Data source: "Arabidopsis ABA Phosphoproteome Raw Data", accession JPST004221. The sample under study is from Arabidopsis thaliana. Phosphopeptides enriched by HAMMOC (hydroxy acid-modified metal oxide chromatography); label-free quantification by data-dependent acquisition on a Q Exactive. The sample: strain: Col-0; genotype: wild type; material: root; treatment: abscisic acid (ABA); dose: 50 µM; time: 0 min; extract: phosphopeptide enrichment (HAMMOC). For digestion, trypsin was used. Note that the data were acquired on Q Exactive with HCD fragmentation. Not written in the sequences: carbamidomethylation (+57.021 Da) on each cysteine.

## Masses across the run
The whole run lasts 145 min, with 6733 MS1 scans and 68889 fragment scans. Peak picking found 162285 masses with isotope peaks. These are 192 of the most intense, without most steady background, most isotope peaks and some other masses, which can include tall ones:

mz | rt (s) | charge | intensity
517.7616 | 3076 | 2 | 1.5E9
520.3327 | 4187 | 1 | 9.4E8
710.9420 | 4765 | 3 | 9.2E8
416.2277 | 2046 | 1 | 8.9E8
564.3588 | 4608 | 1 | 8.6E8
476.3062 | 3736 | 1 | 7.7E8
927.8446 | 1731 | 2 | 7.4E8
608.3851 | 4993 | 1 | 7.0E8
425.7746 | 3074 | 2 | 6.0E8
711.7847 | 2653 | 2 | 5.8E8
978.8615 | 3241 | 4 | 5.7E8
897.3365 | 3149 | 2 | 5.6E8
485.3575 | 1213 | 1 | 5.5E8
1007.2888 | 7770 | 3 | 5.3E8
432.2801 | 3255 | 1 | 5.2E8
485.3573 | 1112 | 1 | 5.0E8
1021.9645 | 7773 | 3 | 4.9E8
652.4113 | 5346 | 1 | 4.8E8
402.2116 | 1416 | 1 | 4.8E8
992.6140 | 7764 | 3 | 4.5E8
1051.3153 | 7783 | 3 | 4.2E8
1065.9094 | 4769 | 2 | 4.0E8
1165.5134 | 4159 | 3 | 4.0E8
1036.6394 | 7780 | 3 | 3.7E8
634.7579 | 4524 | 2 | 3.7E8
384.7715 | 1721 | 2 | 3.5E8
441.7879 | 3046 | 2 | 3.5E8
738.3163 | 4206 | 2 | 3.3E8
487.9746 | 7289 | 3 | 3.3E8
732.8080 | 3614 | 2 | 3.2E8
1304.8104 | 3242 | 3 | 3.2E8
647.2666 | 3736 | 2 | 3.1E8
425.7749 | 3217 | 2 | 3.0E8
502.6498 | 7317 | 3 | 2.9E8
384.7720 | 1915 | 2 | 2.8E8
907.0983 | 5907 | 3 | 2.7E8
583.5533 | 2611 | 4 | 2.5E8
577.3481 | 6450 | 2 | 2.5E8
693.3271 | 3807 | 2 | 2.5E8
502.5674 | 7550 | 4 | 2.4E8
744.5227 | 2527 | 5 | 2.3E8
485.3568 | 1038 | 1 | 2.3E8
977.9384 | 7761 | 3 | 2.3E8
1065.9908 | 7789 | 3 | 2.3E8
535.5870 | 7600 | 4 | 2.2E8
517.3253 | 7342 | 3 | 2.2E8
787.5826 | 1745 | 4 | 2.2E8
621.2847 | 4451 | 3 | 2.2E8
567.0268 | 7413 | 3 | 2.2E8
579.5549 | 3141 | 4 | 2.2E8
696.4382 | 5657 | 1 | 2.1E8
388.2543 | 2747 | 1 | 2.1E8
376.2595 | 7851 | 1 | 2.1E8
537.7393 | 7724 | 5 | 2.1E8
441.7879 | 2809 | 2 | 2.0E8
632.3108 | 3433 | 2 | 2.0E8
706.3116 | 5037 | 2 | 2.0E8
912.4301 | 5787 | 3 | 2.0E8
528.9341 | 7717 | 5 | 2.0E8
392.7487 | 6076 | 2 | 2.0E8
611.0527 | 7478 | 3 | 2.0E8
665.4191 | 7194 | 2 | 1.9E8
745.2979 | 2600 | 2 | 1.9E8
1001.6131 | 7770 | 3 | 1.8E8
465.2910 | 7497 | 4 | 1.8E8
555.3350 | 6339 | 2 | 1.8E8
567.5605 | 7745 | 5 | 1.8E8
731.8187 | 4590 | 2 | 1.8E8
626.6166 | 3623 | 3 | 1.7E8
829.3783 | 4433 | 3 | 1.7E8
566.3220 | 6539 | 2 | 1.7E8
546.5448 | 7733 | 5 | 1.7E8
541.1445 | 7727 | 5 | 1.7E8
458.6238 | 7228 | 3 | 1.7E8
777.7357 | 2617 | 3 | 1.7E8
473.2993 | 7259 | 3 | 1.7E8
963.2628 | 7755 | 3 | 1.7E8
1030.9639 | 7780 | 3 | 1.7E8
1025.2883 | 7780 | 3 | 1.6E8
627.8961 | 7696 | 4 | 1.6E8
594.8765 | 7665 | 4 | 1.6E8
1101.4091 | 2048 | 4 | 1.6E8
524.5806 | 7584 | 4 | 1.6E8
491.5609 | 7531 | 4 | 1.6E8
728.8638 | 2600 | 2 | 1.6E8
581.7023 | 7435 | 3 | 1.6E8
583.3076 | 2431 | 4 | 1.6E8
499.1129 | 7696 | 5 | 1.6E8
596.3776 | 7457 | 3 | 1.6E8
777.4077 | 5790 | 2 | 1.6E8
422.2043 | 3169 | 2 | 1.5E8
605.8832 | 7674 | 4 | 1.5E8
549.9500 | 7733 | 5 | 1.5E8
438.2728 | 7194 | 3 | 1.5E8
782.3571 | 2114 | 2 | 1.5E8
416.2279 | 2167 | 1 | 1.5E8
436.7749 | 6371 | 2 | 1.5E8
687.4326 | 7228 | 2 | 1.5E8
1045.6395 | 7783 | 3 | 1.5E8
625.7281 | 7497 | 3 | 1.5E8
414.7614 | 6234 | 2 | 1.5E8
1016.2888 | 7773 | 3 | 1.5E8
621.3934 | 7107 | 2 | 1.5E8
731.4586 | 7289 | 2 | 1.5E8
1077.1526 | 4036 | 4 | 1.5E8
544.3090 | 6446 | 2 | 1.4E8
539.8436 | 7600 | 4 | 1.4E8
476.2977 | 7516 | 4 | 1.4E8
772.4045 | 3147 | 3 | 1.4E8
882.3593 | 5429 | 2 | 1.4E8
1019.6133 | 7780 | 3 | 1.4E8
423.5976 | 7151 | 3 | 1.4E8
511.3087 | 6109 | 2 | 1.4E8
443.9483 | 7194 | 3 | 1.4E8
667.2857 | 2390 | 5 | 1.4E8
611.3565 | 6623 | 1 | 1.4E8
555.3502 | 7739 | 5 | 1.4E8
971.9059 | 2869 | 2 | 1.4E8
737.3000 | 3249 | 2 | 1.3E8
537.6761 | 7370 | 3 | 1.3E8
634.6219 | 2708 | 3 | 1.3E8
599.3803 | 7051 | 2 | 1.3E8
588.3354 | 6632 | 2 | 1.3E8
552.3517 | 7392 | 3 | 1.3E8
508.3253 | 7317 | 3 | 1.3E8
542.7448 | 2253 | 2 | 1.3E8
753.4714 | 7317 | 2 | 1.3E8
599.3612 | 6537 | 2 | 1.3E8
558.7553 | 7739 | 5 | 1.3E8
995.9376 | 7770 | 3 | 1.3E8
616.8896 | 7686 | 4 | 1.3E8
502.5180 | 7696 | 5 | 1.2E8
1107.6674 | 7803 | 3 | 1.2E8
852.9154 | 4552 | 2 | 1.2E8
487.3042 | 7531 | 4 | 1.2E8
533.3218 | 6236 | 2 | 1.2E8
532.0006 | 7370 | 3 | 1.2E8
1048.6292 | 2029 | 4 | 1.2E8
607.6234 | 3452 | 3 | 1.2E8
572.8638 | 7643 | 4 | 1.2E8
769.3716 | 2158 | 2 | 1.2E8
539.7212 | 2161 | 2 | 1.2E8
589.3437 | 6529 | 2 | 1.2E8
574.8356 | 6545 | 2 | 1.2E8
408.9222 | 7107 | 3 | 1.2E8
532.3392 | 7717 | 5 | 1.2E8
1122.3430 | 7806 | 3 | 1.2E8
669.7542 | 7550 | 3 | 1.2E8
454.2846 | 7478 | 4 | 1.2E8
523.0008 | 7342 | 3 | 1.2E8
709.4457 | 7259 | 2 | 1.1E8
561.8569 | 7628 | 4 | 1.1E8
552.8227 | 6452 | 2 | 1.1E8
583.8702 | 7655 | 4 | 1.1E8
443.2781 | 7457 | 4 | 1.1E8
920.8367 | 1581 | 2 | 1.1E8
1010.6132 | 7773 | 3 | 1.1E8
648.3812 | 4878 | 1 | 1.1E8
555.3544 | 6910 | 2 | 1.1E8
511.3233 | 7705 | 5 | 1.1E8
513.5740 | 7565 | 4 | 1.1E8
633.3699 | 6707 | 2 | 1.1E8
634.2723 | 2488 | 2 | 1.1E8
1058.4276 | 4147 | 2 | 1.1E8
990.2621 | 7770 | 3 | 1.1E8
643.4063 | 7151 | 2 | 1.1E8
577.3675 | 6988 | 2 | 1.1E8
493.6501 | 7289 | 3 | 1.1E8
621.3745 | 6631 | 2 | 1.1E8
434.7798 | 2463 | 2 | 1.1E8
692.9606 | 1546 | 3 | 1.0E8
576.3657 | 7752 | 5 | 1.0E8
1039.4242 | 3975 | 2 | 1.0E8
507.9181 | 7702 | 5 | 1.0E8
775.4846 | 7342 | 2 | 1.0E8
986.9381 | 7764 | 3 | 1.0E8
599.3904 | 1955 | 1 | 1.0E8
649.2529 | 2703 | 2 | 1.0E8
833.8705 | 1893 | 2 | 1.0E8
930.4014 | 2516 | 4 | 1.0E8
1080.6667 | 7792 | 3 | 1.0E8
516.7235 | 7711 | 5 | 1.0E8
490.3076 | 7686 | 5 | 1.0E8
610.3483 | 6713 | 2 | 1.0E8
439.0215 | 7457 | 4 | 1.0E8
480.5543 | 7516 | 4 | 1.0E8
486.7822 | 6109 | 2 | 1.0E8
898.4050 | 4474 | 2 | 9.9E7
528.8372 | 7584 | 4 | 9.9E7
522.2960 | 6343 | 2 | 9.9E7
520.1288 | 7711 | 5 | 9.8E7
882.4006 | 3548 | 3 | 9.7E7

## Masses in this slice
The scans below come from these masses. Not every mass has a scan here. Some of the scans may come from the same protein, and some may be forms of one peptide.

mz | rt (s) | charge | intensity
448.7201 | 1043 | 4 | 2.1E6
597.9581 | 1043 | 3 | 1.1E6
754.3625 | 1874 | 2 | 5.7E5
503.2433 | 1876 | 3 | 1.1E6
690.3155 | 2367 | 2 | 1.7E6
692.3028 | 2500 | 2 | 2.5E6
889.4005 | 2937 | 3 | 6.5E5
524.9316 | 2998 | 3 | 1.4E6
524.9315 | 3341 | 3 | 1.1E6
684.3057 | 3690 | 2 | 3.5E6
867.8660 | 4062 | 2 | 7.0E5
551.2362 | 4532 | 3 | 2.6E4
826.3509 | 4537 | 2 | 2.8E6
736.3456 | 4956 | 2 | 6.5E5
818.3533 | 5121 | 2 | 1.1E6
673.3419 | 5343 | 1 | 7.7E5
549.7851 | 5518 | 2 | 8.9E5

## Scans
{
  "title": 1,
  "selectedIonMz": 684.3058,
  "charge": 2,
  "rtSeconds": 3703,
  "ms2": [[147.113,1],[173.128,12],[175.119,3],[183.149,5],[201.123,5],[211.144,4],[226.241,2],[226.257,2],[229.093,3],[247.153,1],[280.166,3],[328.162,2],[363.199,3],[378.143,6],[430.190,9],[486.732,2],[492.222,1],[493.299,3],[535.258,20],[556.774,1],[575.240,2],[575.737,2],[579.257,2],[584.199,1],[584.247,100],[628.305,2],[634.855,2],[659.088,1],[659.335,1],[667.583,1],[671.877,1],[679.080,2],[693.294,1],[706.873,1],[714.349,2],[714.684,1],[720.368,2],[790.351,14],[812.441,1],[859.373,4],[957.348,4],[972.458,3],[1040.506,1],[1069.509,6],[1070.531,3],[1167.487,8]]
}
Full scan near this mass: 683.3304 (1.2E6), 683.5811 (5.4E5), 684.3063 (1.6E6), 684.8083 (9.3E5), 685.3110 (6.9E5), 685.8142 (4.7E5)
Annotated peaks: 175.119 y1 +R, 492.222 y4 +MAD, 579.257 y5 +S, 693.294 y6 +N, 790.351 y7 +P, 957.348 y8 +S[Phospho], 1167.487 y10 +PL, 584.247 y10++, 201.123 b2 +TV, 430.190 y8-H3PO4++, 972.458 y9-H3PO4, 486.732 y9-H3PO4++, 1069.509 y10-H3PO4, 535.258 y10-H3PO4++, 575.240 y10-H2O++, 575.737 y10-NH3++, 280.166 b3-H2O, 173.128 a2, 183.149 internal PL-CO, 211.144 internal PL, 378.143 internal PLS[Phospho]
Likeliest peptide: TVPLS[Phospho]PNSMADR 0.99
Source protein: Phospholipase-like protein (PEARLI 4) family protein (AXX17_At2g11980, A0A178VYY8)

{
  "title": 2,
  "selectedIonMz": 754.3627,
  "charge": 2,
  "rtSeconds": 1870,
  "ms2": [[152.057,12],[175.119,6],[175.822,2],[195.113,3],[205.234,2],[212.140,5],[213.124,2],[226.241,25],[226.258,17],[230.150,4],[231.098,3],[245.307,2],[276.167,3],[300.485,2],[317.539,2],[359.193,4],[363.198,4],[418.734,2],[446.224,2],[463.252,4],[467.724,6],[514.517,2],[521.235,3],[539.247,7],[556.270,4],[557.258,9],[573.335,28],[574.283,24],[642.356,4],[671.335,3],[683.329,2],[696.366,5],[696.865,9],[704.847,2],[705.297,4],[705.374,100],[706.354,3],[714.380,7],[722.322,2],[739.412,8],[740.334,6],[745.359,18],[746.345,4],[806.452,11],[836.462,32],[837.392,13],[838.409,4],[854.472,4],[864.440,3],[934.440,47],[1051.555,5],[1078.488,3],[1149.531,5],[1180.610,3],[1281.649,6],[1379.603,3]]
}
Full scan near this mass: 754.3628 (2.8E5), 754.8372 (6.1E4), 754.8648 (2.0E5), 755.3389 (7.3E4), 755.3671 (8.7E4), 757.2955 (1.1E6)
Annotated peaks: 175.119 y1 +R, 276.167 y2 +T, 363.198 y3 +S, 573.335 y5 +PL, 740.334 y6 +S[Phospho], 837.392 y7 +P, 934.440 y8 +P, 467.724 y8++, 1149.531 y10 +SQ, 230.150 b2 +KT, 359.193 b3 +E, 446.224 b4 +S, 574.283 b5 +Q, 671.335 b6 +P, 642.356 y6-H3PO4, 722.322 y6-H2O, 739.412 y7-H3PO4, 836.462 y8-H3PO4, 418.734 y8-H3PO4++, 1051.555 y10-H3PO4, 1281.649 y12-H3PO4, 212.140 b2-H2O, 213.124 b2-NH3, 556.270 b5-H2O, 557.258 b5-NH3, 705.374 p-H3PO4++, 745.359 p-H2O++, 195.113 internal PP, 231.098 internal TE
Likeliest peptide: KTESQPPS[Phospho]PLSTR 0.99
Source protein: Phospholipase-like protein (PEARLI 4) family protein (AXX17_At2g11980, A0A178VYY8)

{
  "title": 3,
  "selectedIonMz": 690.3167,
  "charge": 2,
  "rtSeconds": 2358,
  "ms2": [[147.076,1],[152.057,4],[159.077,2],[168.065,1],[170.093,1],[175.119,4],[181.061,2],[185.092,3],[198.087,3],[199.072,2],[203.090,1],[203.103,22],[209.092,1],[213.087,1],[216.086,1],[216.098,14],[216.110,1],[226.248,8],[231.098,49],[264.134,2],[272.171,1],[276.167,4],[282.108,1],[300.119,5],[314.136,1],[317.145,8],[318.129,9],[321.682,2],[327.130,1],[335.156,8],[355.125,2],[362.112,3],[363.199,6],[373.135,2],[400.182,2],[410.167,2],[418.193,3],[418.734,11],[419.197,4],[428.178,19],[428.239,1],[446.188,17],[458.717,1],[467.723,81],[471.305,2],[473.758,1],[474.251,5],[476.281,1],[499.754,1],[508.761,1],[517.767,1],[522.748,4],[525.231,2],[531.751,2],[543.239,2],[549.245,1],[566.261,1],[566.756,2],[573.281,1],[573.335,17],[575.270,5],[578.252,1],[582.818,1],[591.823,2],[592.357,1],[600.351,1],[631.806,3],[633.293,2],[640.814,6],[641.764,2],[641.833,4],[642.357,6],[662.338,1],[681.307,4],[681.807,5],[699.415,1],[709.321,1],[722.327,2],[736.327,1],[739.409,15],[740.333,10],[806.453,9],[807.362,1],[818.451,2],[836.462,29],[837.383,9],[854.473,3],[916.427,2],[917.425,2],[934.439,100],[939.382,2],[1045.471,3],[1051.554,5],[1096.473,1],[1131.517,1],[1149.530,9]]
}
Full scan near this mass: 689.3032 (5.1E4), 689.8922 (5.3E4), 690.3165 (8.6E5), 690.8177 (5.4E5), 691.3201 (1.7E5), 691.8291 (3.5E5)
Relative to scan 2, the neutral mass is about 128.09 Da lighter. Recurring here: scan 2's y2, y3, y5, y6, y7, y8, y8++ and y10. Moved by the same mass: that scan's b3 to 231.098 (b2 here), b4 to 318.129 (b3 here), b5 to 446.188 (b4 here), b6 to 543.239 (b5 here).
Annotated peaks: 175.119 y1 +R, 276.167 y2 +T, 363.199 y3 +S, 476.281 y4 +L, 573.335 y5 +P, 740.333 y6 +S[Phospho], 837.383 y7 +P, 419.197 y7++, 934.439 y8 +P, 467.723 y8++, 531.751 y9++ +Q, 1149.530 y10 +S, 575.270 y10++, 231.098 b2 +TE, 318.129 b3 +S, 446.188 b4 +Q, 543.239 b5 +P, 642.357 y6-H3PO4, 722.327 y6-H2O, 321.682 y6-H3PO4++, 739.409 y7-H3PO4, 836.462 y8-H3PO4, 916.427 y8-H2O, 418.734 y8-H3PO4++, 458.717 y8-H2O++, 1045.471 y9-NH3, 522.748 y9-H2O++, 1051.554 y10-H3PO4, 1131.517 y10-H2O, 566.261 y10-H2O++, 566.756 y10-NH3++, 213.087 b2-H2O, 300.119 b3-H2O, 428.178 b4-H2O, 525.231 b5-H2O, 709.321 b7-H3PO4, 203.103 a2, 418.193 a4, 681.307 p-H2O++, 681.807 p-NH3++, 198.087 internal SQ-H2O, 216.098 internal SQ, 362.112 internal PPS[Phospho], 917.425 y8-H2O isotope
Likeliest peptide: TESQPPS[Phospho]PLSTR 0.99
Source protein: Phospholipase-like protein (PEARLI 4) family protein (AXX17_At2g11980, A0A178VYY8)

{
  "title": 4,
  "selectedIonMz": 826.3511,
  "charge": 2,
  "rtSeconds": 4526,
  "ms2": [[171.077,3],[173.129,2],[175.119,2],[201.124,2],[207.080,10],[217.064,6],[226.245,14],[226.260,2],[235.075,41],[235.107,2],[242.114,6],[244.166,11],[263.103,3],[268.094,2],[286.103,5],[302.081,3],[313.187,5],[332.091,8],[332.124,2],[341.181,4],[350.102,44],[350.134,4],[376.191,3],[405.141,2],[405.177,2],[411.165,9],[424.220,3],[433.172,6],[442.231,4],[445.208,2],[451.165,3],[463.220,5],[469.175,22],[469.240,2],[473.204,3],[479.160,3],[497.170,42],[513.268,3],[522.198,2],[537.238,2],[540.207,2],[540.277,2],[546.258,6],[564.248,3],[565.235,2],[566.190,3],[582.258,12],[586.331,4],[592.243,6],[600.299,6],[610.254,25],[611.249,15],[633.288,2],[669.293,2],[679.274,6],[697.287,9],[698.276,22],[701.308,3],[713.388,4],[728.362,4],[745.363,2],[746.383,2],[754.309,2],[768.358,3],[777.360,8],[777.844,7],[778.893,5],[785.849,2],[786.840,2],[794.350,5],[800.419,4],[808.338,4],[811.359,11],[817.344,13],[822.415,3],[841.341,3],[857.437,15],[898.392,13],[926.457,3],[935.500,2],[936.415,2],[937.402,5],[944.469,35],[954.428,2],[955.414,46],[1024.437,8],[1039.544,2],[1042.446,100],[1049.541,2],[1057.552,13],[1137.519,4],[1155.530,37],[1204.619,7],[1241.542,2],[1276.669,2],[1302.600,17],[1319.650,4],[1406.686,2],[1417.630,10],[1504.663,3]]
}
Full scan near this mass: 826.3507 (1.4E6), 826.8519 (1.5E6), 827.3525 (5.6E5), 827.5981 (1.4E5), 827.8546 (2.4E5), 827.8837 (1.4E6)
Annotated peaks: 244.166 y2 +PK, 411.165 y3 +S[Phospho], 540.207 y4 +E, 611.249 y5 +A, 698.276 y6 +S, 811.359 y7 +L, 898.392 y8 +S, 955.414 y9 +G, 1042.446 y10 +S, 1155.530 y11 +L, 1302.600 y12 +F, 1417.630 y13 +D, 1504.663 y14 +S, 235.075 b2 +M[Oxidation]S, 350.102 b3 +D, 497.170 b4 +F, 610.254 b5 +L, 697.287 b6 +S, 754.309 b7 +G, 841.341 b8 +S, 954.428 b9 +L, 1241.542 b12 +SAE, 313.187 y3-H3PO4, 442.231 y4-H3PO4, 522.198 y4-H2O, 513.268 y5-H3PO4, 600.299 y6-H3PO4, 713.388 y7-H3PO4, 800.419 y8-H3PO4, 857.437 y9-H3PO4, 937.402 y9-H2O, 944.469 y10-H3PO4, 1024.437 y10-H2O, 1057.552 y11-H3PO4, 1137.519 y11-H2O, 1204.619 y12-H3PO4, 1319.650 y13-H3PO4, 1406.686 y14-H3PO4, 171.077 b2-CH4SO, 217.064 b2-H2O, 286.103 b3-CH4SO, 332.091 b3-H2O, 433.172 b4-CH4SO, 479.160 b4-H2O, 546.258 b5-CH4SO, 592.243 b5-H2O, 633.288 b6-CH4SO, 679.274 b6-H2O, 936.415 b9-H2O, 207.080 a2, 469.175 a4, 582.258 a5, 669.293 a6, 777.360 p-H3PO4++, 794.350 p-CH4SO++, 817.344 p-H2O++, 173.129 internal LS-CO, 201.124 internal LS, 235.107 internal DF-CO, 263.103 internal DF, 332.124 internal SDF-H2O, 350.134 internal SDF, 463.220 internal SDFL
Likeliest peptide: M[Oxidation]SDFLSGSLSAES[Phospho]PK 0.99
Source protein: AT5g04550/T32M21_140 (At5g04550, Q9LZ71)

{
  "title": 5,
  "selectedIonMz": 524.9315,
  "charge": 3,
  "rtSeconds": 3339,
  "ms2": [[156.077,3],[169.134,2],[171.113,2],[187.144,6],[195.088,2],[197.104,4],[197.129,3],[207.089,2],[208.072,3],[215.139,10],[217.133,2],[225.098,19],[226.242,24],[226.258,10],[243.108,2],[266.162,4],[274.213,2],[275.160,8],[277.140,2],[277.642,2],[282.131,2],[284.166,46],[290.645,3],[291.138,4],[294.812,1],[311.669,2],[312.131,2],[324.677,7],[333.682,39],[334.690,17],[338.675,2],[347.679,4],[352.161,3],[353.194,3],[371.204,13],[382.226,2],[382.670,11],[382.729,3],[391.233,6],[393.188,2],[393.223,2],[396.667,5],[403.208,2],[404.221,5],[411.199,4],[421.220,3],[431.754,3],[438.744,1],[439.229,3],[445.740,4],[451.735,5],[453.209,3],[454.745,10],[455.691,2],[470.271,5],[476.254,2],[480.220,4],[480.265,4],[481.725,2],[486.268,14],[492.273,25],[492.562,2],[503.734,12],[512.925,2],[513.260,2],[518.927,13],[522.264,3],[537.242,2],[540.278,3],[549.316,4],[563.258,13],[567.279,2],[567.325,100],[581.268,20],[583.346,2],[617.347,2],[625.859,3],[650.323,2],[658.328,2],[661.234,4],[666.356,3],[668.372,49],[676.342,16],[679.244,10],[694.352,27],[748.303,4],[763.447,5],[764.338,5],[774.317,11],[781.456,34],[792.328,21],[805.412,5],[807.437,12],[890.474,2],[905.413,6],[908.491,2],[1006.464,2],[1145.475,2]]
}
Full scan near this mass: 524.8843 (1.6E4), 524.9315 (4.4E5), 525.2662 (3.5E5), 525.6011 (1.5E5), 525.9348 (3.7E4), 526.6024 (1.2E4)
Annotated peaks: 371.204 y3 +SHK, 470.271 y4 +V, 567.325 y5 +P, 668.372 y6 +T, 334.690 y6++, 781.456 y7 +L, 391.233 y7++, 421.220 y11+++, 225.098 b2 +SH, 312.131 b3 +S, 411.199 b4 +V, 679.244 b6 +S[Phospho]T, 792.328 b7 +I, 396.667 b7++, 905.413 b8 +L, 453.209 b8++, 1006.464 b9 +T, 503.734 b9++, 266.162 y2-H2O, 353.194 y3-H2O, 549.316 y5-H2O, 275.160 y5-H2O++, 763.447 y7-H2O, 382.226 y7-H2O++, 625.859 y12-H3PO4++, 207.089 b2-H2O, 393.188 b4-H2O, 480.220 b5-H3PO4, 581.268 b6-H3PO4, 661.234 b6-H2O, 291.138 b6-H3PO4++, 694.352 b7-H3PO4, 774.317 b7-H2O, 347.679 b7-H3PO4++, 807.437 b8-H3PO4, 404.221 b8-H3PO4++, 908.491 b9-H3PO4, 454.745 b9-H3PO4++, 197.104 a2, 764.338 a7, 492.273 p-H3PO4+++, 518.927 p-H2O+++, 169.134 internal PV-CO, 187.144 internal TI-CO, 197.129 internal PV, 215.139 internal TI
Likeliest peptide: SHSVS[Phospho]TILTPVSHK 0.98
Source protein: AT5g04550/T32M21_140 (At5g04550, Q9LZ71)

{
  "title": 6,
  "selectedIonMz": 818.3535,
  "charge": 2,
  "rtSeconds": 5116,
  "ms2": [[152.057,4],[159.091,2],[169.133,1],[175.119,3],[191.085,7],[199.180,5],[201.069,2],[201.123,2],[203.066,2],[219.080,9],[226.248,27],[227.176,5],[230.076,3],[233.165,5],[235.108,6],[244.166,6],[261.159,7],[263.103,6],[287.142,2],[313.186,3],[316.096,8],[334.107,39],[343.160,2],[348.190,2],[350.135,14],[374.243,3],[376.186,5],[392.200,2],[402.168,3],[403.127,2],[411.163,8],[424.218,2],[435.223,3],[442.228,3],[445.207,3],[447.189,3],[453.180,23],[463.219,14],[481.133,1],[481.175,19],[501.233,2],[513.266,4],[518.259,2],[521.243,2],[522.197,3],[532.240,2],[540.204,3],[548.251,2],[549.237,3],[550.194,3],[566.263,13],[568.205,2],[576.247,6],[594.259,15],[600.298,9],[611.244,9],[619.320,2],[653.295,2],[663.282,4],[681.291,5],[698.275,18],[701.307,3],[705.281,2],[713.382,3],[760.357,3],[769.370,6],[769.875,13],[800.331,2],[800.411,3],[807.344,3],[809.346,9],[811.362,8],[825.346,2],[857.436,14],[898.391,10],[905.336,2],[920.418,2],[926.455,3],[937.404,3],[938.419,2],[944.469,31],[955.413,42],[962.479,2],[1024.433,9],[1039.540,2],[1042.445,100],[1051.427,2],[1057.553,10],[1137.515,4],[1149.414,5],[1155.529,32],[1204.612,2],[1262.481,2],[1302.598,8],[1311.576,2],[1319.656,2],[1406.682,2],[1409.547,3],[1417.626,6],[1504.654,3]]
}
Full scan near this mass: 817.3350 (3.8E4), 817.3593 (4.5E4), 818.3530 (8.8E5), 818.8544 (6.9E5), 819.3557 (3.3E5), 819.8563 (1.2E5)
Compared with scan 4, this peptide measures about 16.00 Da lighter. Shared peaks include scan 4's y7, y8, y9, y10, y11, y12, y13 and y14. Moved by the same mass: scan 4's b2 to 219.080, b3 to 334.107, b4 to 481.175, b5 to 594.259, b6 to 681.291.
Annotated peaks: 244.166 y2 +PK, 411.163 y3 +S[Phospho], 540.204 y4 +E, 611.244 y5 +A, 698.275 y6 +S, 811.362 y7 +L, 898.391 y8 +S, 955.413 y9 +G, 1042.445 y10 +S, 1155.529 y11 +L, 1302.598 y12 +F, 1417.626 y13 +D, 1504.654 y14 +S, 219.080 b2 +MS, 334.107 b3 +D, 481.175 b4 +F, 594.259 b5 +L, 681.291 b6 +S, 825.346 b8 +GS, 313.186 y3-H3PO4, 442.228 y4-H3PO4, 522.197 y4-H2O, 513.266 y5-H3PO4, 600.298 y6-H3PO4, 713.382 y7-H3PO4, 800.411 y8-H3PO4, 857.436 y9-H3PO4, 937.404 y9-H2O, 944.469 y10-H3PO4, 1024.433 y10-H2O, 1057.553 y11-H3PO4, 1137.515 y11-H2O, 1204.612 y12-H3PO4, 1319.656 y13-H3PO4, 1406.682 y14-H3PO4, 201.069 b2-H2O, 316.096 b3-H2O, 576.247 b5-H2O, 663.282 b6-H2O, 920.418 b9-H2O, 191.085 a2, 453.180 a4, 566.263 a5, 653.295 a6, 769.370 p-H3PO4++, 809.346 p-H2O++, 201.123 internal LS, 203.066 internal SD, 233.165 internal FL-CO, 235.108 internal DF-CO, 261.159 internal FL, 263.103 internal DF, 348.190 internal FLS, 350.135 internal SDF, 376.186 internal DFL, 463.219 internal SDFL
Likeliest peptide: MSDFLSGSLSAES[Phospho]PK 0.99
Source protein: AT5g04550/T32M21_140 (At5g04550, Q9LZ71)

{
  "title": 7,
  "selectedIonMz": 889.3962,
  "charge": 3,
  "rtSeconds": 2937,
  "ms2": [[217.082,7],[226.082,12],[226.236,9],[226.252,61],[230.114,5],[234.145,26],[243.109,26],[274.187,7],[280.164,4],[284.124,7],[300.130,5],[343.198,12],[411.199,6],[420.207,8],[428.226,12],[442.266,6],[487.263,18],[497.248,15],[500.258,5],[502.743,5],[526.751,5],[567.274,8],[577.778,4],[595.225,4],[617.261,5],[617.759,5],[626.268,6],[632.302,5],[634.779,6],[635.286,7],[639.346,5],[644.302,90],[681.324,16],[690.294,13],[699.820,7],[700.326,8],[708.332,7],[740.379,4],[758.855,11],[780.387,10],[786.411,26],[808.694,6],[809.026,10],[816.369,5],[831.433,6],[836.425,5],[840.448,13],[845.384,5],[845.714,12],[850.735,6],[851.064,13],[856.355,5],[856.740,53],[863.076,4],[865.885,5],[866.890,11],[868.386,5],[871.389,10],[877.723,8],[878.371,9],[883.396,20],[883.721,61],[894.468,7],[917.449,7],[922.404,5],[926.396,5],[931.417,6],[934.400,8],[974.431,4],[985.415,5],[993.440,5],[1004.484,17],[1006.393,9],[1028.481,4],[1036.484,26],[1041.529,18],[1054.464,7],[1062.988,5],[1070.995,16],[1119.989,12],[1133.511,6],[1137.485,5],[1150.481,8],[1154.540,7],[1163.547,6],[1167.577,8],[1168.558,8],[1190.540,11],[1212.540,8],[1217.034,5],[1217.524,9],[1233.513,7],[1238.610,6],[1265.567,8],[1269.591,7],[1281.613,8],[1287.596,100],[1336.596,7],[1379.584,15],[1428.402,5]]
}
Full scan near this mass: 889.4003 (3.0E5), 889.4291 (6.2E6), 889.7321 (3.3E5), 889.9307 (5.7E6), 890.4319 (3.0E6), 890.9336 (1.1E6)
Annotated peaks: 234.145 y2 +SK, 420.207 y4 +GE, 567.274 y5 +F, 681.324 y6 +N, 780.387 y7 +V, 917.449 y8 +H, 1004.484 y9 +S, 502.743 y9++, 1133.511 y10 +E, 1190.540 y11 +G, 1287.596 y12 +P, 644.302 y12++, 708.332 y13++ +Q, 758.855 y14++ +T, 816.369 y15++ +D, 866.890 y16++ +T, 931.417 y17++ +E, 1036.484 y19++ +PL, 1119.989 y20++ +S[Phospho], 1212.540 y22++ +GK, 808.694 y22+++, 243.109 b2 +NQ, 300.130 b3 +G, 428.226 b4 +K, 595.225 b5 +S[Phospho], 934.400 b8 +PLE, 1150.481 b10 +TD, 626.268 b11++ +T, 1379.584 b12 +Q, 690.294 b12++, 993.440 b18++, 1217.034 b22++, 1269.591 y12-H2O, 699.820 y13-NH3++, 922.404 y17-H2O++, 1070.995 y20-H3PO4++, 1163.547 y22-H3PO4++, 226.082 b2-NH3, 411.199 b4-NH3, 497.248 b5-H3PO4, 836.425 b8-H3PO4, 526.751 b10-H3PO4++, 1233.513 b11-H2O, 617.261 b11-H2O++, 617.759 b11-NH3++, 1281.613 b12-H3PO4, 856.740 p-H3PO4+++, 883.396 p-H2O+++, 883.721 p-NH3+++, 217.082 internal TD, 230.114 internal TQ, 284.124 internal PGE, 700.326 y13-NH3++ isotope, 809.026 y22+++ isotope
Likeliest peptide: NQGKS[Phospho]PLETDTQPGESHVNFGESK 0.99
Source protein: Methyl-CpG-binding domain-containing protein 9 (MBD9, Q9SGH2)

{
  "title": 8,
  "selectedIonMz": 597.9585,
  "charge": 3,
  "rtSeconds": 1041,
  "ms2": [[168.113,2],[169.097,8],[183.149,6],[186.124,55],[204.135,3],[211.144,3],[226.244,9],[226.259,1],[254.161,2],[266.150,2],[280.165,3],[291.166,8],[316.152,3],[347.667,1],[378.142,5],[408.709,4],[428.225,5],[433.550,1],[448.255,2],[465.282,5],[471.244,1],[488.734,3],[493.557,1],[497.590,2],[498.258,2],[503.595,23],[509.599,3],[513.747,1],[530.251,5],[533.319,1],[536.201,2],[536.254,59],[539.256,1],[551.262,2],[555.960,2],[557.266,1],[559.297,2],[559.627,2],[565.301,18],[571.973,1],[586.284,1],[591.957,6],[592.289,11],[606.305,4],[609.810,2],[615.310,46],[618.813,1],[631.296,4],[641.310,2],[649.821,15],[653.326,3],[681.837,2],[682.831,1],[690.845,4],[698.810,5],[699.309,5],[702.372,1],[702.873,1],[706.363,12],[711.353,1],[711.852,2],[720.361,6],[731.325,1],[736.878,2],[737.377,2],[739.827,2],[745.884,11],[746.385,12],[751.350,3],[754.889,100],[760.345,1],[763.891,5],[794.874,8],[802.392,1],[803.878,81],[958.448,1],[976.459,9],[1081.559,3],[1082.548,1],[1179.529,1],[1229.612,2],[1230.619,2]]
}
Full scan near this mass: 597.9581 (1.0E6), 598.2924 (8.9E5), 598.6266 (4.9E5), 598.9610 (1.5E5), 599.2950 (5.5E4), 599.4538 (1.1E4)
Annotated peaks: 204.135 y2 +GK, 291.166 y3 +S, 428.225 y4 +H, 557.266 y5 +E, 347.667 y6++ +H, 751.350 y7 +G, 976.459 y9 +PQ, 488.734 y9++, 1229.612 y11 +PR, 615.310 y11++, 698.810 y12++ +S[Phospho], 803.878 y14++ +PL, 536.254 y14+++, 186.124 b2 +GK, 408.709 b7++, 682.831 b12++, 794.874 b14++ +HS, 539.256 y5-H2O, 958.448 y9-H2O, 606.305 y11-H2O++, 649.821 y12-H3PO4++, 706.363 y13-H3PO4++, 754.889 y14-H3PO4++, 168.113 b2-H2O, 169.097 b2-NH3, 266.150 b3-NH3, 465.282 b5-H3PO4, 702.372 b13-H3PO4++, 745.884 b14-H3PO4++, 565.301 p-H3PO4+++, 591.957 p-H2O+++, 592.289 p-NH3+++, 183.149 internal PL-CO, 211.144 internal PL, 254.161 internal PR, 378.142 internal PLS[Phospho], 631.296 internal PLS[Phospho]PR, 699.309 y12++ isotope, 702.873 b13-H3PO4++ isotope, 746.385 b14-H3PO4++ isotope, 1230.619 y11 isotope
Likeliest peptide: GKPLS[Phospho]PRPQGHEHSGK 0.99
Source protein: Phospholipase-like protein (PEARLI 4) family protein (AXX17_At2g11980, A0A178VYY8)

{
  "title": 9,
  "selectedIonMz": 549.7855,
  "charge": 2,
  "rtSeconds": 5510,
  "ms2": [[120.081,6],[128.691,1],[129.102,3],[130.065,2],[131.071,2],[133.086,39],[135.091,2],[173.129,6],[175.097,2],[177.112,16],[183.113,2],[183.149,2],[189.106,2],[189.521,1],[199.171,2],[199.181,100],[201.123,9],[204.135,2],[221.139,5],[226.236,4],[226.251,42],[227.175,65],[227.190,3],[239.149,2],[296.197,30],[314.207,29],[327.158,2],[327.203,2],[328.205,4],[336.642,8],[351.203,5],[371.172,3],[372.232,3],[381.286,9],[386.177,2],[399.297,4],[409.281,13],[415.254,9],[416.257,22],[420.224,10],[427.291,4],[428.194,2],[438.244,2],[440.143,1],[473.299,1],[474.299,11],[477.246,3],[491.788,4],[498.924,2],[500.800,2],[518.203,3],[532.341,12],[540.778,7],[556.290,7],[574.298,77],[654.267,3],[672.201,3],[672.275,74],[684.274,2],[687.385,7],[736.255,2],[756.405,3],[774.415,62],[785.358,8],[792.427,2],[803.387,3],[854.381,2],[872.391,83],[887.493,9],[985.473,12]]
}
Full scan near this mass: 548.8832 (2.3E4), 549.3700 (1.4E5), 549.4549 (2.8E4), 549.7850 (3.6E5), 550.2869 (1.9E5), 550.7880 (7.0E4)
Annotated peaks: 204.135 y2 +GK, 351.203 y3 +F, 518.203 y4 +S[Phospho], 672.275 y6 +PG, 336.642 y6++, 785.358 y7 +L, 872.391 y8 +S, 985.473 y9 +L, 227.175 b2 +IL, 314.207 b3 +S, 427.291 b4 +L, 129.102 y1-H2O, 420.224 y4-H3PO4, 477.246 y5-H3PO4, 574.298 y6-H3PO4, 654.267 y6-H2O, 687.385 y7-H3PO4, 774.415 y8-H3PO4, 854.381 y8-H2O, 887.493 y9-H3PO4, 296.197 b3-H2O, 409.281 b4-H2O, 199.181 a2, 399.297 a4, 500.800 p-H3PO4++, 540.778 p-H2O++, 173.129 internal LS-CO, 183.113 internal LS-H2O, 201.123 internal LS, 120.081 Imm-F
Likeliest peptide: ILSLPGS[Phospho]FGK 0.99
Source protein: Phospholipase-like protein (PEARLI 4) family protein (AXX17_At2g11980, A0A178VYY8)

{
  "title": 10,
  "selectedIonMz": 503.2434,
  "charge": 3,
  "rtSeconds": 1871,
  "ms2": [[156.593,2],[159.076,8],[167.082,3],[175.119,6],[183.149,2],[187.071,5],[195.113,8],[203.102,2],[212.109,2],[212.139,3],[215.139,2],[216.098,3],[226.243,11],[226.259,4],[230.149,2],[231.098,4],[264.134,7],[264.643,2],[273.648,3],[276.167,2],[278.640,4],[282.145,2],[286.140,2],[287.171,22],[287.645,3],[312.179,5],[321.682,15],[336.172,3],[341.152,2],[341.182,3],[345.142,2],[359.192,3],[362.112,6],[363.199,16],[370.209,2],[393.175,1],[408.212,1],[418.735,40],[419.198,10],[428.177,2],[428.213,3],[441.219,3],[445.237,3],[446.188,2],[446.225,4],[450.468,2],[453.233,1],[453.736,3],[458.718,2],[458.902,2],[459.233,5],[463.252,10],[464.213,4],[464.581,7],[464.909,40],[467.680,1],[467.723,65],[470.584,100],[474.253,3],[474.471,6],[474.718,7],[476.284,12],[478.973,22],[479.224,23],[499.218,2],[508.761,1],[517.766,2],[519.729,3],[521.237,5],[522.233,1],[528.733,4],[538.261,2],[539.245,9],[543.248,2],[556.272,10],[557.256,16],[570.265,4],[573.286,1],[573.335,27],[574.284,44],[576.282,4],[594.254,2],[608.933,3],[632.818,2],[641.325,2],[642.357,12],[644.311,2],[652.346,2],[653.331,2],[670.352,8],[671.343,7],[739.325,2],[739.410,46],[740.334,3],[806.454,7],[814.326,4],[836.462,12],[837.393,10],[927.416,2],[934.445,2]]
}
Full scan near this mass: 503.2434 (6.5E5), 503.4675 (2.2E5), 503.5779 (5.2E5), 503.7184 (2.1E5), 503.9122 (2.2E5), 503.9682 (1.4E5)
Same neutral mass as scan 2, at another charge and at about the same time. Shared peaks include that scan's y1, y2, y3, y5, y6, y7, y8 and y8++.
Annotated peaks: 175.119 y1 +R, 276.167 y2 +T, 363.199 y3 +S, 476.284 y4 +L, 573.335 y5 +P, 287.171 y5++, 740.334 y6 +S[Phospho], 837.393 y7 +P, 419.198 y7++, 934.445 y8 +P, 467.723 y8++, 230.149 b2 +KT, 359.192 b3 +E, 446.225 b4 +S, 574.284 b5 +Q, 287.645 b5++, 671.343 b6 +P, 336.172 b6++, 642.357 y6-H3PO4, 321.682 y6-H3PO4++, 739.410 y7-H3PO4, 370.209 y7-H3PO4++, 836.462 y8-H3PO4, 418.735 y8-H3PO4++, 458.718 y8-H2O++, 641.325 y12-H3PO4++, 212.139 b2-H2O, 341.182 b3-H2O, 428.213 b4-H2O, 556.272 b5-H2O, 557.256 b5-NH3, 278.640 b5-H2O++, 653.331 b6-H2O, 470.584 p-H3PO4+++, 195.113 internal PP, 203.102 internal TE-CO, 216.098 internal SQ, 231.098 internal TE, 345.142 internal ESQ, 362.112 internal PPS[Phospho], 446.188 internal TESQ
Likeliest peptide: KTESQPPS[Phospho]PLSTR 0.99
Source protein: Phospholipase-like protein (PEARLI 4) family protein (AXX17_At2g11980, A0A178VYY8)

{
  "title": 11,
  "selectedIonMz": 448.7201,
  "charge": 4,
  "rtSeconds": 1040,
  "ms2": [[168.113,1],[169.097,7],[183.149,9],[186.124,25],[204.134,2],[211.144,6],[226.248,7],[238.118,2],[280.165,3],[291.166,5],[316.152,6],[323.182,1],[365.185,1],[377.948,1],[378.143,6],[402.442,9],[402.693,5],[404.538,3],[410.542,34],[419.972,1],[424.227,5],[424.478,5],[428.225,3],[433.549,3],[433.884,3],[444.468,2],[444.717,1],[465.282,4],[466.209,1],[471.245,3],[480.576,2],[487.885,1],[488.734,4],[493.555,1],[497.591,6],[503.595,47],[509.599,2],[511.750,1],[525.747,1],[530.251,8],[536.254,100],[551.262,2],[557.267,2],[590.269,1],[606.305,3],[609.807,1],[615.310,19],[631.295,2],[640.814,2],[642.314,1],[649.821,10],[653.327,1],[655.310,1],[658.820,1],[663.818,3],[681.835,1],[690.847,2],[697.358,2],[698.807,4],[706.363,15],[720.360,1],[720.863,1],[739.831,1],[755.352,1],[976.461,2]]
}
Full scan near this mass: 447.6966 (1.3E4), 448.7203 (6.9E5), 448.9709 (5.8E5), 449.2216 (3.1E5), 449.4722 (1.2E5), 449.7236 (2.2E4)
The same neutral mass as scan 8, in a different charge state and at about the same time. Recurring here: that scan's y3, y4, y5, y9, y9++, y11++, y12++ and y14+++.
Annotated peaks: 204.134 y2 +GK, 291.166 y3 +S, 428.225 y4 +H, 557.267 y5 +E, 976.461 y9, 488.734 y9++, 615.310 y11++ +PR, 410.542 y11+++, 698.807 y12++ +S[Phospho], 466.209 y12+++, 755.352 y13++ +L, 536.254 y14+++ +P, 402.442 y14++++, 186.124 b2 +GK, 530.251 b14+++, 606.305 y11-H2O++, 649.821 y12-H3PO4++, 706.363 y13-H3PO4++, 168.113 b2-H2O, 169.097 b2-NH3, 465.282 b5-H3PO4, 424.227 p-H3PO4++++, 444.468 p-NH3++++, 183.149 internal PL-CO, 211.144 internal PL, 378.143 internal PLS[Phospho], 631.295 internal PLS[Phospho]PR, 402.693 y14++++ isotope, 424.478 p-H3PO4++++ isotope, 444.717 p-NH3++++ isotope
Likeliest peptide: GKPLS[Phospho]PRPQGHEHSGK 0.99
Source protein: Phospholipase-like protein (PEARLI 4) family protein (AXX17_At2g11980, A0A178VYY8)

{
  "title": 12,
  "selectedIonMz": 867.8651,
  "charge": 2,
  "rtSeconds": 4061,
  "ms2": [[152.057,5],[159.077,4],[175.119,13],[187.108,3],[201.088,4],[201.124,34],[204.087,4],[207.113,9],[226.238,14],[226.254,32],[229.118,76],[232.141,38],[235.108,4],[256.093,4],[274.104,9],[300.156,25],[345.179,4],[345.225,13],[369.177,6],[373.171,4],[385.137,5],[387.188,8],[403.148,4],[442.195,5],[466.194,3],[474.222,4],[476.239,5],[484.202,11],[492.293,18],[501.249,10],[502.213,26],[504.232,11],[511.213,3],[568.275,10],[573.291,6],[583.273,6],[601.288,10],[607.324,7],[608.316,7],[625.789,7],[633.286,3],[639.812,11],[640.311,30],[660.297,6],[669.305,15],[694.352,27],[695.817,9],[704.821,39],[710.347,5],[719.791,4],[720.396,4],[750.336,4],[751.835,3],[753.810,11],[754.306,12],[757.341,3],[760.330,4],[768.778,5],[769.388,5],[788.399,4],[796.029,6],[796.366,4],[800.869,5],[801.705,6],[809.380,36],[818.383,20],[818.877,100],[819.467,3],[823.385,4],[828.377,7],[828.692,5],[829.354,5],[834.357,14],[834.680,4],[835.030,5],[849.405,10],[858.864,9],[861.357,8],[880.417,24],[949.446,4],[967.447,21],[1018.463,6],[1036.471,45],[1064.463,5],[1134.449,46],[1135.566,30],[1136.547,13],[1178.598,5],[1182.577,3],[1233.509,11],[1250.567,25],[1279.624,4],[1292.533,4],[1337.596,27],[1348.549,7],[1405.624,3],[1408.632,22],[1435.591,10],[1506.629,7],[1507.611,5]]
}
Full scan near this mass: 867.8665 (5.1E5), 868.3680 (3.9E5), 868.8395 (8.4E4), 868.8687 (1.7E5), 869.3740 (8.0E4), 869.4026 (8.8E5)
Annotated peaks: 175.119 y1 +R, 232.141 y2 +G, 345.225 y3 +I, 492.293 y4 +F, 607.324 y5 +D, 694.352 y6 +S, 809.380 y7 +D, 880.417 y8 +A, 967.447 y9 +S, 1134.449 y10 +S[Phospho], 1233.509 y11 +V, 1348.549 y12 +D, 753.810 y14++ +AS, 229.118 b2 +VE, 300.156 b3 +A, 387.188 b4 +S, 502.213 b5 +D, 601.288 b6 +V, 949.446 y9-H2O, 1036.471 y10-H3PO4, 568.275 y11-H3PO4++, 1250.567 y12-H3PO4, 625.789 y12-H3PO4++, 1337.596 y13-H3PO4, 669.305 y13-H3PO4++, 1408.632 y14-H3PO4, 704.821 y14-H3PO4++, 369.177 b4-H2O, 484.202 b5-H2O, 583.273 b6-H2O, 757.341 b8-H3PO4, 828.377 b9-H3PO4, 1292.533 b13-H3PO4, 1405.624 b14-H3PO4, 201.124 a2, 474.222 a5, 573.291 a6, 818.877 p-H3PO4++, 858.864 p-H2O++, 159.077 internal AS, 201.088 internal EA, 256.093 internal ASD-H2O, 274.104 internal ASD, 373.171 internal ASDV, 403.148 internal EASD, 754.306 y14++ isotope
Likeliest peptide: VEASDVS[Phospho]SADSDFIGR 0.98
Source protein: AT5g04550/T32M21_140 (At5g04550, Q9LZ71)

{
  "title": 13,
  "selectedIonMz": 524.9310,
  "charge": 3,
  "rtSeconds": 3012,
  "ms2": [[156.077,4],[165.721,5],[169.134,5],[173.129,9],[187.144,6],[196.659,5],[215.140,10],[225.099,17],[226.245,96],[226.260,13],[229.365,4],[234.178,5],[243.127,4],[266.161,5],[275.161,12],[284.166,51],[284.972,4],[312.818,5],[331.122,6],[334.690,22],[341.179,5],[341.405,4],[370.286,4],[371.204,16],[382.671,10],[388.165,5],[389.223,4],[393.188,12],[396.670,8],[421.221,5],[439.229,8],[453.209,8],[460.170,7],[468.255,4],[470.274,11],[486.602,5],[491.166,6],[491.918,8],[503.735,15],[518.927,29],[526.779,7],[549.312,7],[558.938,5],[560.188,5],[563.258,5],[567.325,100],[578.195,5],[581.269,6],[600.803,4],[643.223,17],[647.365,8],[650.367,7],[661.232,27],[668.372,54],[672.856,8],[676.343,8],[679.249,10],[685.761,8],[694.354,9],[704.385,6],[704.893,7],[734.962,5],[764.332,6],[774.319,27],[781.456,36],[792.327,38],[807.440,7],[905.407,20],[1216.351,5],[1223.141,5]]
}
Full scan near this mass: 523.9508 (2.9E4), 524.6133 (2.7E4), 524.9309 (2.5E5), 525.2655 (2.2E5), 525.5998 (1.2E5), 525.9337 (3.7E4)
The same precursor as scan 5, but 5 min earlier. A modification may sit on another residue here, which would move the fragments between the two sites. Recurring here: that scan's b8++, b9++, y3, y4, y5, y6, y6++ and y7.
Annotated peaks: 284.166 y2 +HK, 371.204 y3 +S, 470.274 y4 +V, 567.325 y5 +P, 668.372 y6 +T, 334.690 y6++, 781.456 y7 +L, 225.099 b2 +SH, 491.166 b4 +S[Phospho]V, 578.195 b5 +S, 679.249 b6 +T, 792.327 b7 +I, 396.670 b7++, 905.407 b8 +L, 453.209 b8++, 503.735 b9++ +T, 266.161 y2-H2O, 549.312 y5-H2O, 275.161 y5-H2O++, 650.367 y6-H2O, 393.188 b4-H3PO4, 560.188 b5-H2O, 581.269 b6-H3PO4, 661.232 b6-H2O, 331.122 b6-H2O++, 694.354 b7-H3PO4, 774.319 b7-H2O, 807.440 b8-H3PO4, 764.332 a7, 518.927 p-H2O+++, 187.144 internal TI-CO, 215.140 internal TI, 421.221 internal PVSH
Likeliest peptide: SHS[Phospho]VSTILTPVSHK 0.90
Source protein: AT5g04550/T32M21_140 (At5g04550, Q9LZ71)

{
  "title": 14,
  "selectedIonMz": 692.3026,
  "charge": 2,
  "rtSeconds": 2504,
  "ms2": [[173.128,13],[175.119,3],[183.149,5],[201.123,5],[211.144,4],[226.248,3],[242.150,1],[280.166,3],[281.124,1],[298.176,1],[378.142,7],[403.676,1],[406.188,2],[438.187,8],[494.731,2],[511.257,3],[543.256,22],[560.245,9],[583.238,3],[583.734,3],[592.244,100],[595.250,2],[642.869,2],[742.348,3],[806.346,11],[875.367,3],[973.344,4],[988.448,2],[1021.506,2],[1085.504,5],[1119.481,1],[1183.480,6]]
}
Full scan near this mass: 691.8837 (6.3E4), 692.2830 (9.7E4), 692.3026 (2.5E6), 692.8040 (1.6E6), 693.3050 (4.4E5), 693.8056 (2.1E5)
Relative to scan 1, the neutral mass is about 15.99 Da heavier. Shared peaks include that scan's b2 and y1. Shifted by that mass, divided by the ion's charge: that scan's y5 to 595.250, y7 to 806.346, y8 to 973.344, y10 to 1183.480, y10++ to 592.244.
Annotated peaks: 175.119 y1 +R, 595.250 y5, 806.346 y7 +PN, 403.676 y7++, 973.344 y8 +S[Phospho], 1183.480 y10 +PL, 592.244 y10++, 201.123 b2 +TV, 298.176 b3 +P, 742.348 y7-CH4SO, 875.367 y8-H3PO4, 438.187 y8-H3PO4++, 988.448 y9-H3PO4, 494.731 y9-H3PO4++, 1085.504 y10-H3PO4, 1119.481 y10-CH4SO, 543.256 y10-H3PO4++, 583.238 y10-H2O++, 583.734 y10-NH3++, 280.166 b3-H2O, 560.245 b5-H2O, 173.128 a2, 183.149 internal PL-CO, 211.144 internal PL, 378.142 internal PLS[Phospho]
Likeliest peptide: TVPLS[Phospho]PNSM[Oxidation]ADR 0.99
Source protein: Phospholipase-like protein (PEARLI 4) family protein (AXX17_At2g11980, A0A178VYY8)

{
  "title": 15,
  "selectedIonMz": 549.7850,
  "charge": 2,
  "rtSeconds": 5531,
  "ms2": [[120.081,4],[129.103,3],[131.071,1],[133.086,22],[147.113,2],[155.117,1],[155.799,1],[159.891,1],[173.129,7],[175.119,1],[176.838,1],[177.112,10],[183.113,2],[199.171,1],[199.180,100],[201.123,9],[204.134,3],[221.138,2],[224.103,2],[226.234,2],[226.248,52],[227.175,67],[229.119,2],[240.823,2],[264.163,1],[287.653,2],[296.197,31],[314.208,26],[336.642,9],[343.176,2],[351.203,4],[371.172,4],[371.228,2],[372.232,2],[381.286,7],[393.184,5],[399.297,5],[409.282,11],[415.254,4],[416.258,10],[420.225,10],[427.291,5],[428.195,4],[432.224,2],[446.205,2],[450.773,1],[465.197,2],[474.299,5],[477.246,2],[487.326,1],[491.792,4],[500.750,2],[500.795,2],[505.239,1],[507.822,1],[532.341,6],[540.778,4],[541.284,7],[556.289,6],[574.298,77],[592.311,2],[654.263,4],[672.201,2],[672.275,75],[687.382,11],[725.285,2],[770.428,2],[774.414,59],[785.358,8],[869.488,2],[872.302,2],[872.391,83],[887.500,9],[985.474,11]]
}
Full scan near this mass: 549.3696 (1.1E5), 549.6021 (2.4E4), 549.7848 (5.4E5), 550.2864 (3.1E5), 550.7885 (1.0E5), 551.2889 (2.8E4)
The same precursor as scan 9 and at about the same time. The peaks in common include scan 9's b4, y2, y3, y6, y6++, y7, y8 and y9.
Annotated peaks: 147.113 y1 +K, 204.134 y2 +G, 351.203 y3 +F, 672.275 y6 +PGS[Phospho], 336.642 y6++, 785.358 y7 +L, 393.184 y7++, 872.391 y8 +S, 985.474 y9 +L, 227.175 b2 +IL, 314.208 b3 +S, 427.291 b4 +L, 129.103 y1-H2O, 420.225 y4-H3PO4, 477.246 y5-H3PO4, 574.298 y6-H3PO4, 654.263 y6-H2O, 287.653 y6-H3PO4++, 687.382 y7-H3PO4, 774.414 y8-H3PO4, 887.500 y9-H3PO4, 296.197 b3-H2O, 409.282 b4-H2O, 199.180 a2, 399.297 a4, 500.795 p-H3PO4++, 540.778 p-H2O++, 173.129 internal LS-CO, 183.113 internal LS-H2O, 201.123 internal LS, 120.081 Imm-F
Likeliest peptide: ILSLPGS[Phospho]FGK 0.99
Source protein: Phospholipase-like protein (PEARLI 4) family protein (AXX17_At2g11980, A0A178VYY8)

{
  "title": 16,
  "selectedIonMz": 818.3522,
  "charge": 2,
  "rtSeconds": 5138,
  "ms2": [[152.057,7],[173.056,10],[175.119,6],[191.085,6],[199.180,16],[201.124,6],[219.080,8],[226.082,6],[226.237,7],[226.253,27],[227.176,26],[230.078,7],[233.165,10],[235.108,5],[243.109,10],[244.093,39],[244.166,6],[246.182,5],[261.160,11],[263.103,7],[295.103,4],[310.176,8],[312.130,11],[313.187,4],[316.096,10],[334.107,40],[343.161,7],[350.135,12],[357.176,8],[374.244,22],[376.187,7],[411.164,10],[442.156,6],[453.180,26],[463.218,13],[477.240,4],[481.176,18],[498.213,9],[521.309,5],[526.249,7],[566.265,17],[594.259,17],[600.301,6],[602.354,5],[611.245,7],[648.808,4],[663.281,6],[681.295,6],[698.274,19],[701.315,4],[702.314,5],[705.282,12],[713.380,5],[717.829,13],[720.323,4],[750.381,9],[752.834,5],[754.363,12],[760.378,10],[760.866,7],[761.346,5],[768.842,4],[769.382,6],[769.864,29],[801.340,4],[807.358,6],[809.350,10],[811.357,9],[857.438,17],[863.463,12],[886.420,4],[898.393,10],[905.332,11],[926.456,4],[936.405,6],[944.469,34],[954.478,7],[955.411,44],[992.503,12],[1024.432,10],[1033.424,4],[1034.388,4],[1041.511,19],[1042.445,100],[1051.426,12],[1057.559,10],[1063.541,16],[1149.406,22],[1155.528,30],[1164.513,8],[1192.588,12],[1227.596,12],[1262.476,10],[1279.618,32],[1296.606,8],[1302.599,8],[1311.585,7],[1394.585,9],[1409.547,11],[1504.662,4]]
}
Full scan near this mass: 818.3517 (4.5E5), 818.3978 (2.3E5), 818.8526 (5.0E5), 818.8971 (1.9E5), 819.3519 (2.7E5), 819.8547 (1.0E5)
The same precursor as scan 6 and at about the same time. Shared peaks include scan 6's y6, y7, y8, y9, y10, y11, y12 and y14.
Annotated peaks: 244.166 y2 +PK, 411.164 y3 +S[Phospho], 611.245 y5 +AE, 698.274 y6 +S, 811.357 y7 +L, 898.393 y8 +S, 955.411 y9 +G, 1042.445 y10 +S, 1155.528 y11 +L, 1302.599 y12 +F, 1504.662 y14 +SD, 752.834 y14++, 219.080 b2 +MS, 334.107 b3 +D, 481.176 b4 +F, 594.259 b5 +L, 681.295 b6 +S, 313.187 y3-H3PO4, 600.301 y6-H3PO4, 713.380 y7-H3PO4, 857.438 y9-H3PO4, 944.469 y10-H3PO4, 1024.432 y10-H2O, 1057.559 y11-H3PO4, 316.096 b3-H2O, 663.281 b6-H2O, 191.085 a2, 453.180 a4, 566.265 a5, 809.350 p-H2O++, 350.135 internal SDF, 376.187 internal DFL, 463.218 internal SDFL
Likeliest peptide: MSDFLSGSLSAES[Phospho]PK 0.99
Source protein: AT5g04550/T32M21_140 (At5g04550, Q9LZ71)
Likely interfering peptide: DGALSEAELNDFQVK (2+, m/z 818.40): 173.056 b2, 244.093 b3, 246.182 y2, 357.176 b4, 521.309 y4, 750.381 y6, 863.463 y7, 886.420 b9, 992.503 y8, 1063.541 y9, 1192.588 y10, 1279.618 y11

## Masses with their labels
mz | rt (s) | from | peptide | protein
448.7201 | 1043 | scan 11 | GKPLS[Phospho]PRPQGHEHSGK | Phospholipase-like protein (PEARLI 4) family protein (A0A178VYY8)
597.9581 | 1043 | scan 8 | GKPLS[Phospho]PRPQGHEHSGK | Phospholipase-like protein (PEARLI 4) family protein (A0A178VYY8)
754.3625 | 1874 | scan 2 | KTESQPPS[Phospho]PLSTR | Phospholipase-like protein (PEARLI 4) family protein (A0A178VYY8)
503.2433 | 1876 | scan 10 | KTESQPPS[Phospho]PLSTR | Phospholipase-like protein (PEARLI 4) family protein (A0A178VYY8)
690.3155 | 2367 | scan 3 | TESQPPS[Phospho]PLSTR | Phospholipase-like protein (PEARLI 4) family protein (A0A178VYY8)
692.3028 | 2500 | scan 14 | TVPLS[Phospho]PNSM[Oxidation]ADR | Phospholipase-like protein (PEARLI 4) family protein (A0A178VYY8)
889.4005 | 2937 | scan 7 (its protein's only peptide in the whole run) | NQGKS[Phospho]PLETDTQPGESHVNFGESK | MBD9 (rests on one peptide)
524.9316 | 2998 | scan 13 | SHS[Phospho]VSTILTPVSHK | AT5g04550/T32M21_140 (Q9LZ71)
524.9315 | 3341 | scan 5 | SHSVS[Phospho]TILTPVSHK | AT5g04550/T32M21_140 (Q9LZ71)
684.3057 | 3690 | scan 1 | TVPLS[Phospho]PNSMADR | Phospholipase-like protein (PEARLI 4) family protein (A0A178VYY8)
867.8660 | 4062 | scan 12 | VEASDVS[Phospho]SADSDFIGR | AT5g04550/T32M21_140 (Q9LZ71)
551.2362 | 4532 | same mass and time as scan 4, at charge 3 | M[Oxidation]SDFLSGSLSAES[Phospho]PK | AT5g04550/T32M21_140 (Q9LZ71)
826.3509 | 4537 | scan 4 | M[Oxidation]SDFLSGSLSAES[Phospho]PK | AT5g04550/T32M21_140 (Q9LZ71)
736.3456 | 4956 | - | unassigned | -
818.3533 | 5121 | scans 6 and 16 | MSDFLSGSLSAES[Phospho]PK | AT5g04550/T32M21_140 (Q9LZ71)
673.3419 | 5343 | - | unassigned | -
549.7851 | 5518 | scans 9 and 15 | ILSLPGS[Phospho]FGK | Phospholipase-like protein (PEARLI 4) family protein (A0A178VYY8)

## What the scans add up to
- Scans 1, 2, 3, 8, 9, 10, 11, 14 and 15: 5 peptides of Phospholipase-like protein (PEARLI 4) family protein (AXX17_At2g11980, A0A178VYY8). These scans cover residues 45-54, 56-68 and 131-158 of its 382 residues.
- Scans 4, 5, 6, 12, 13 and 16: 3 peptides of AT5g04550/T32M21_140 (At5g04550, Q9LZ71). These scans cover residues 233-262 and 294-308 of its 599 residues.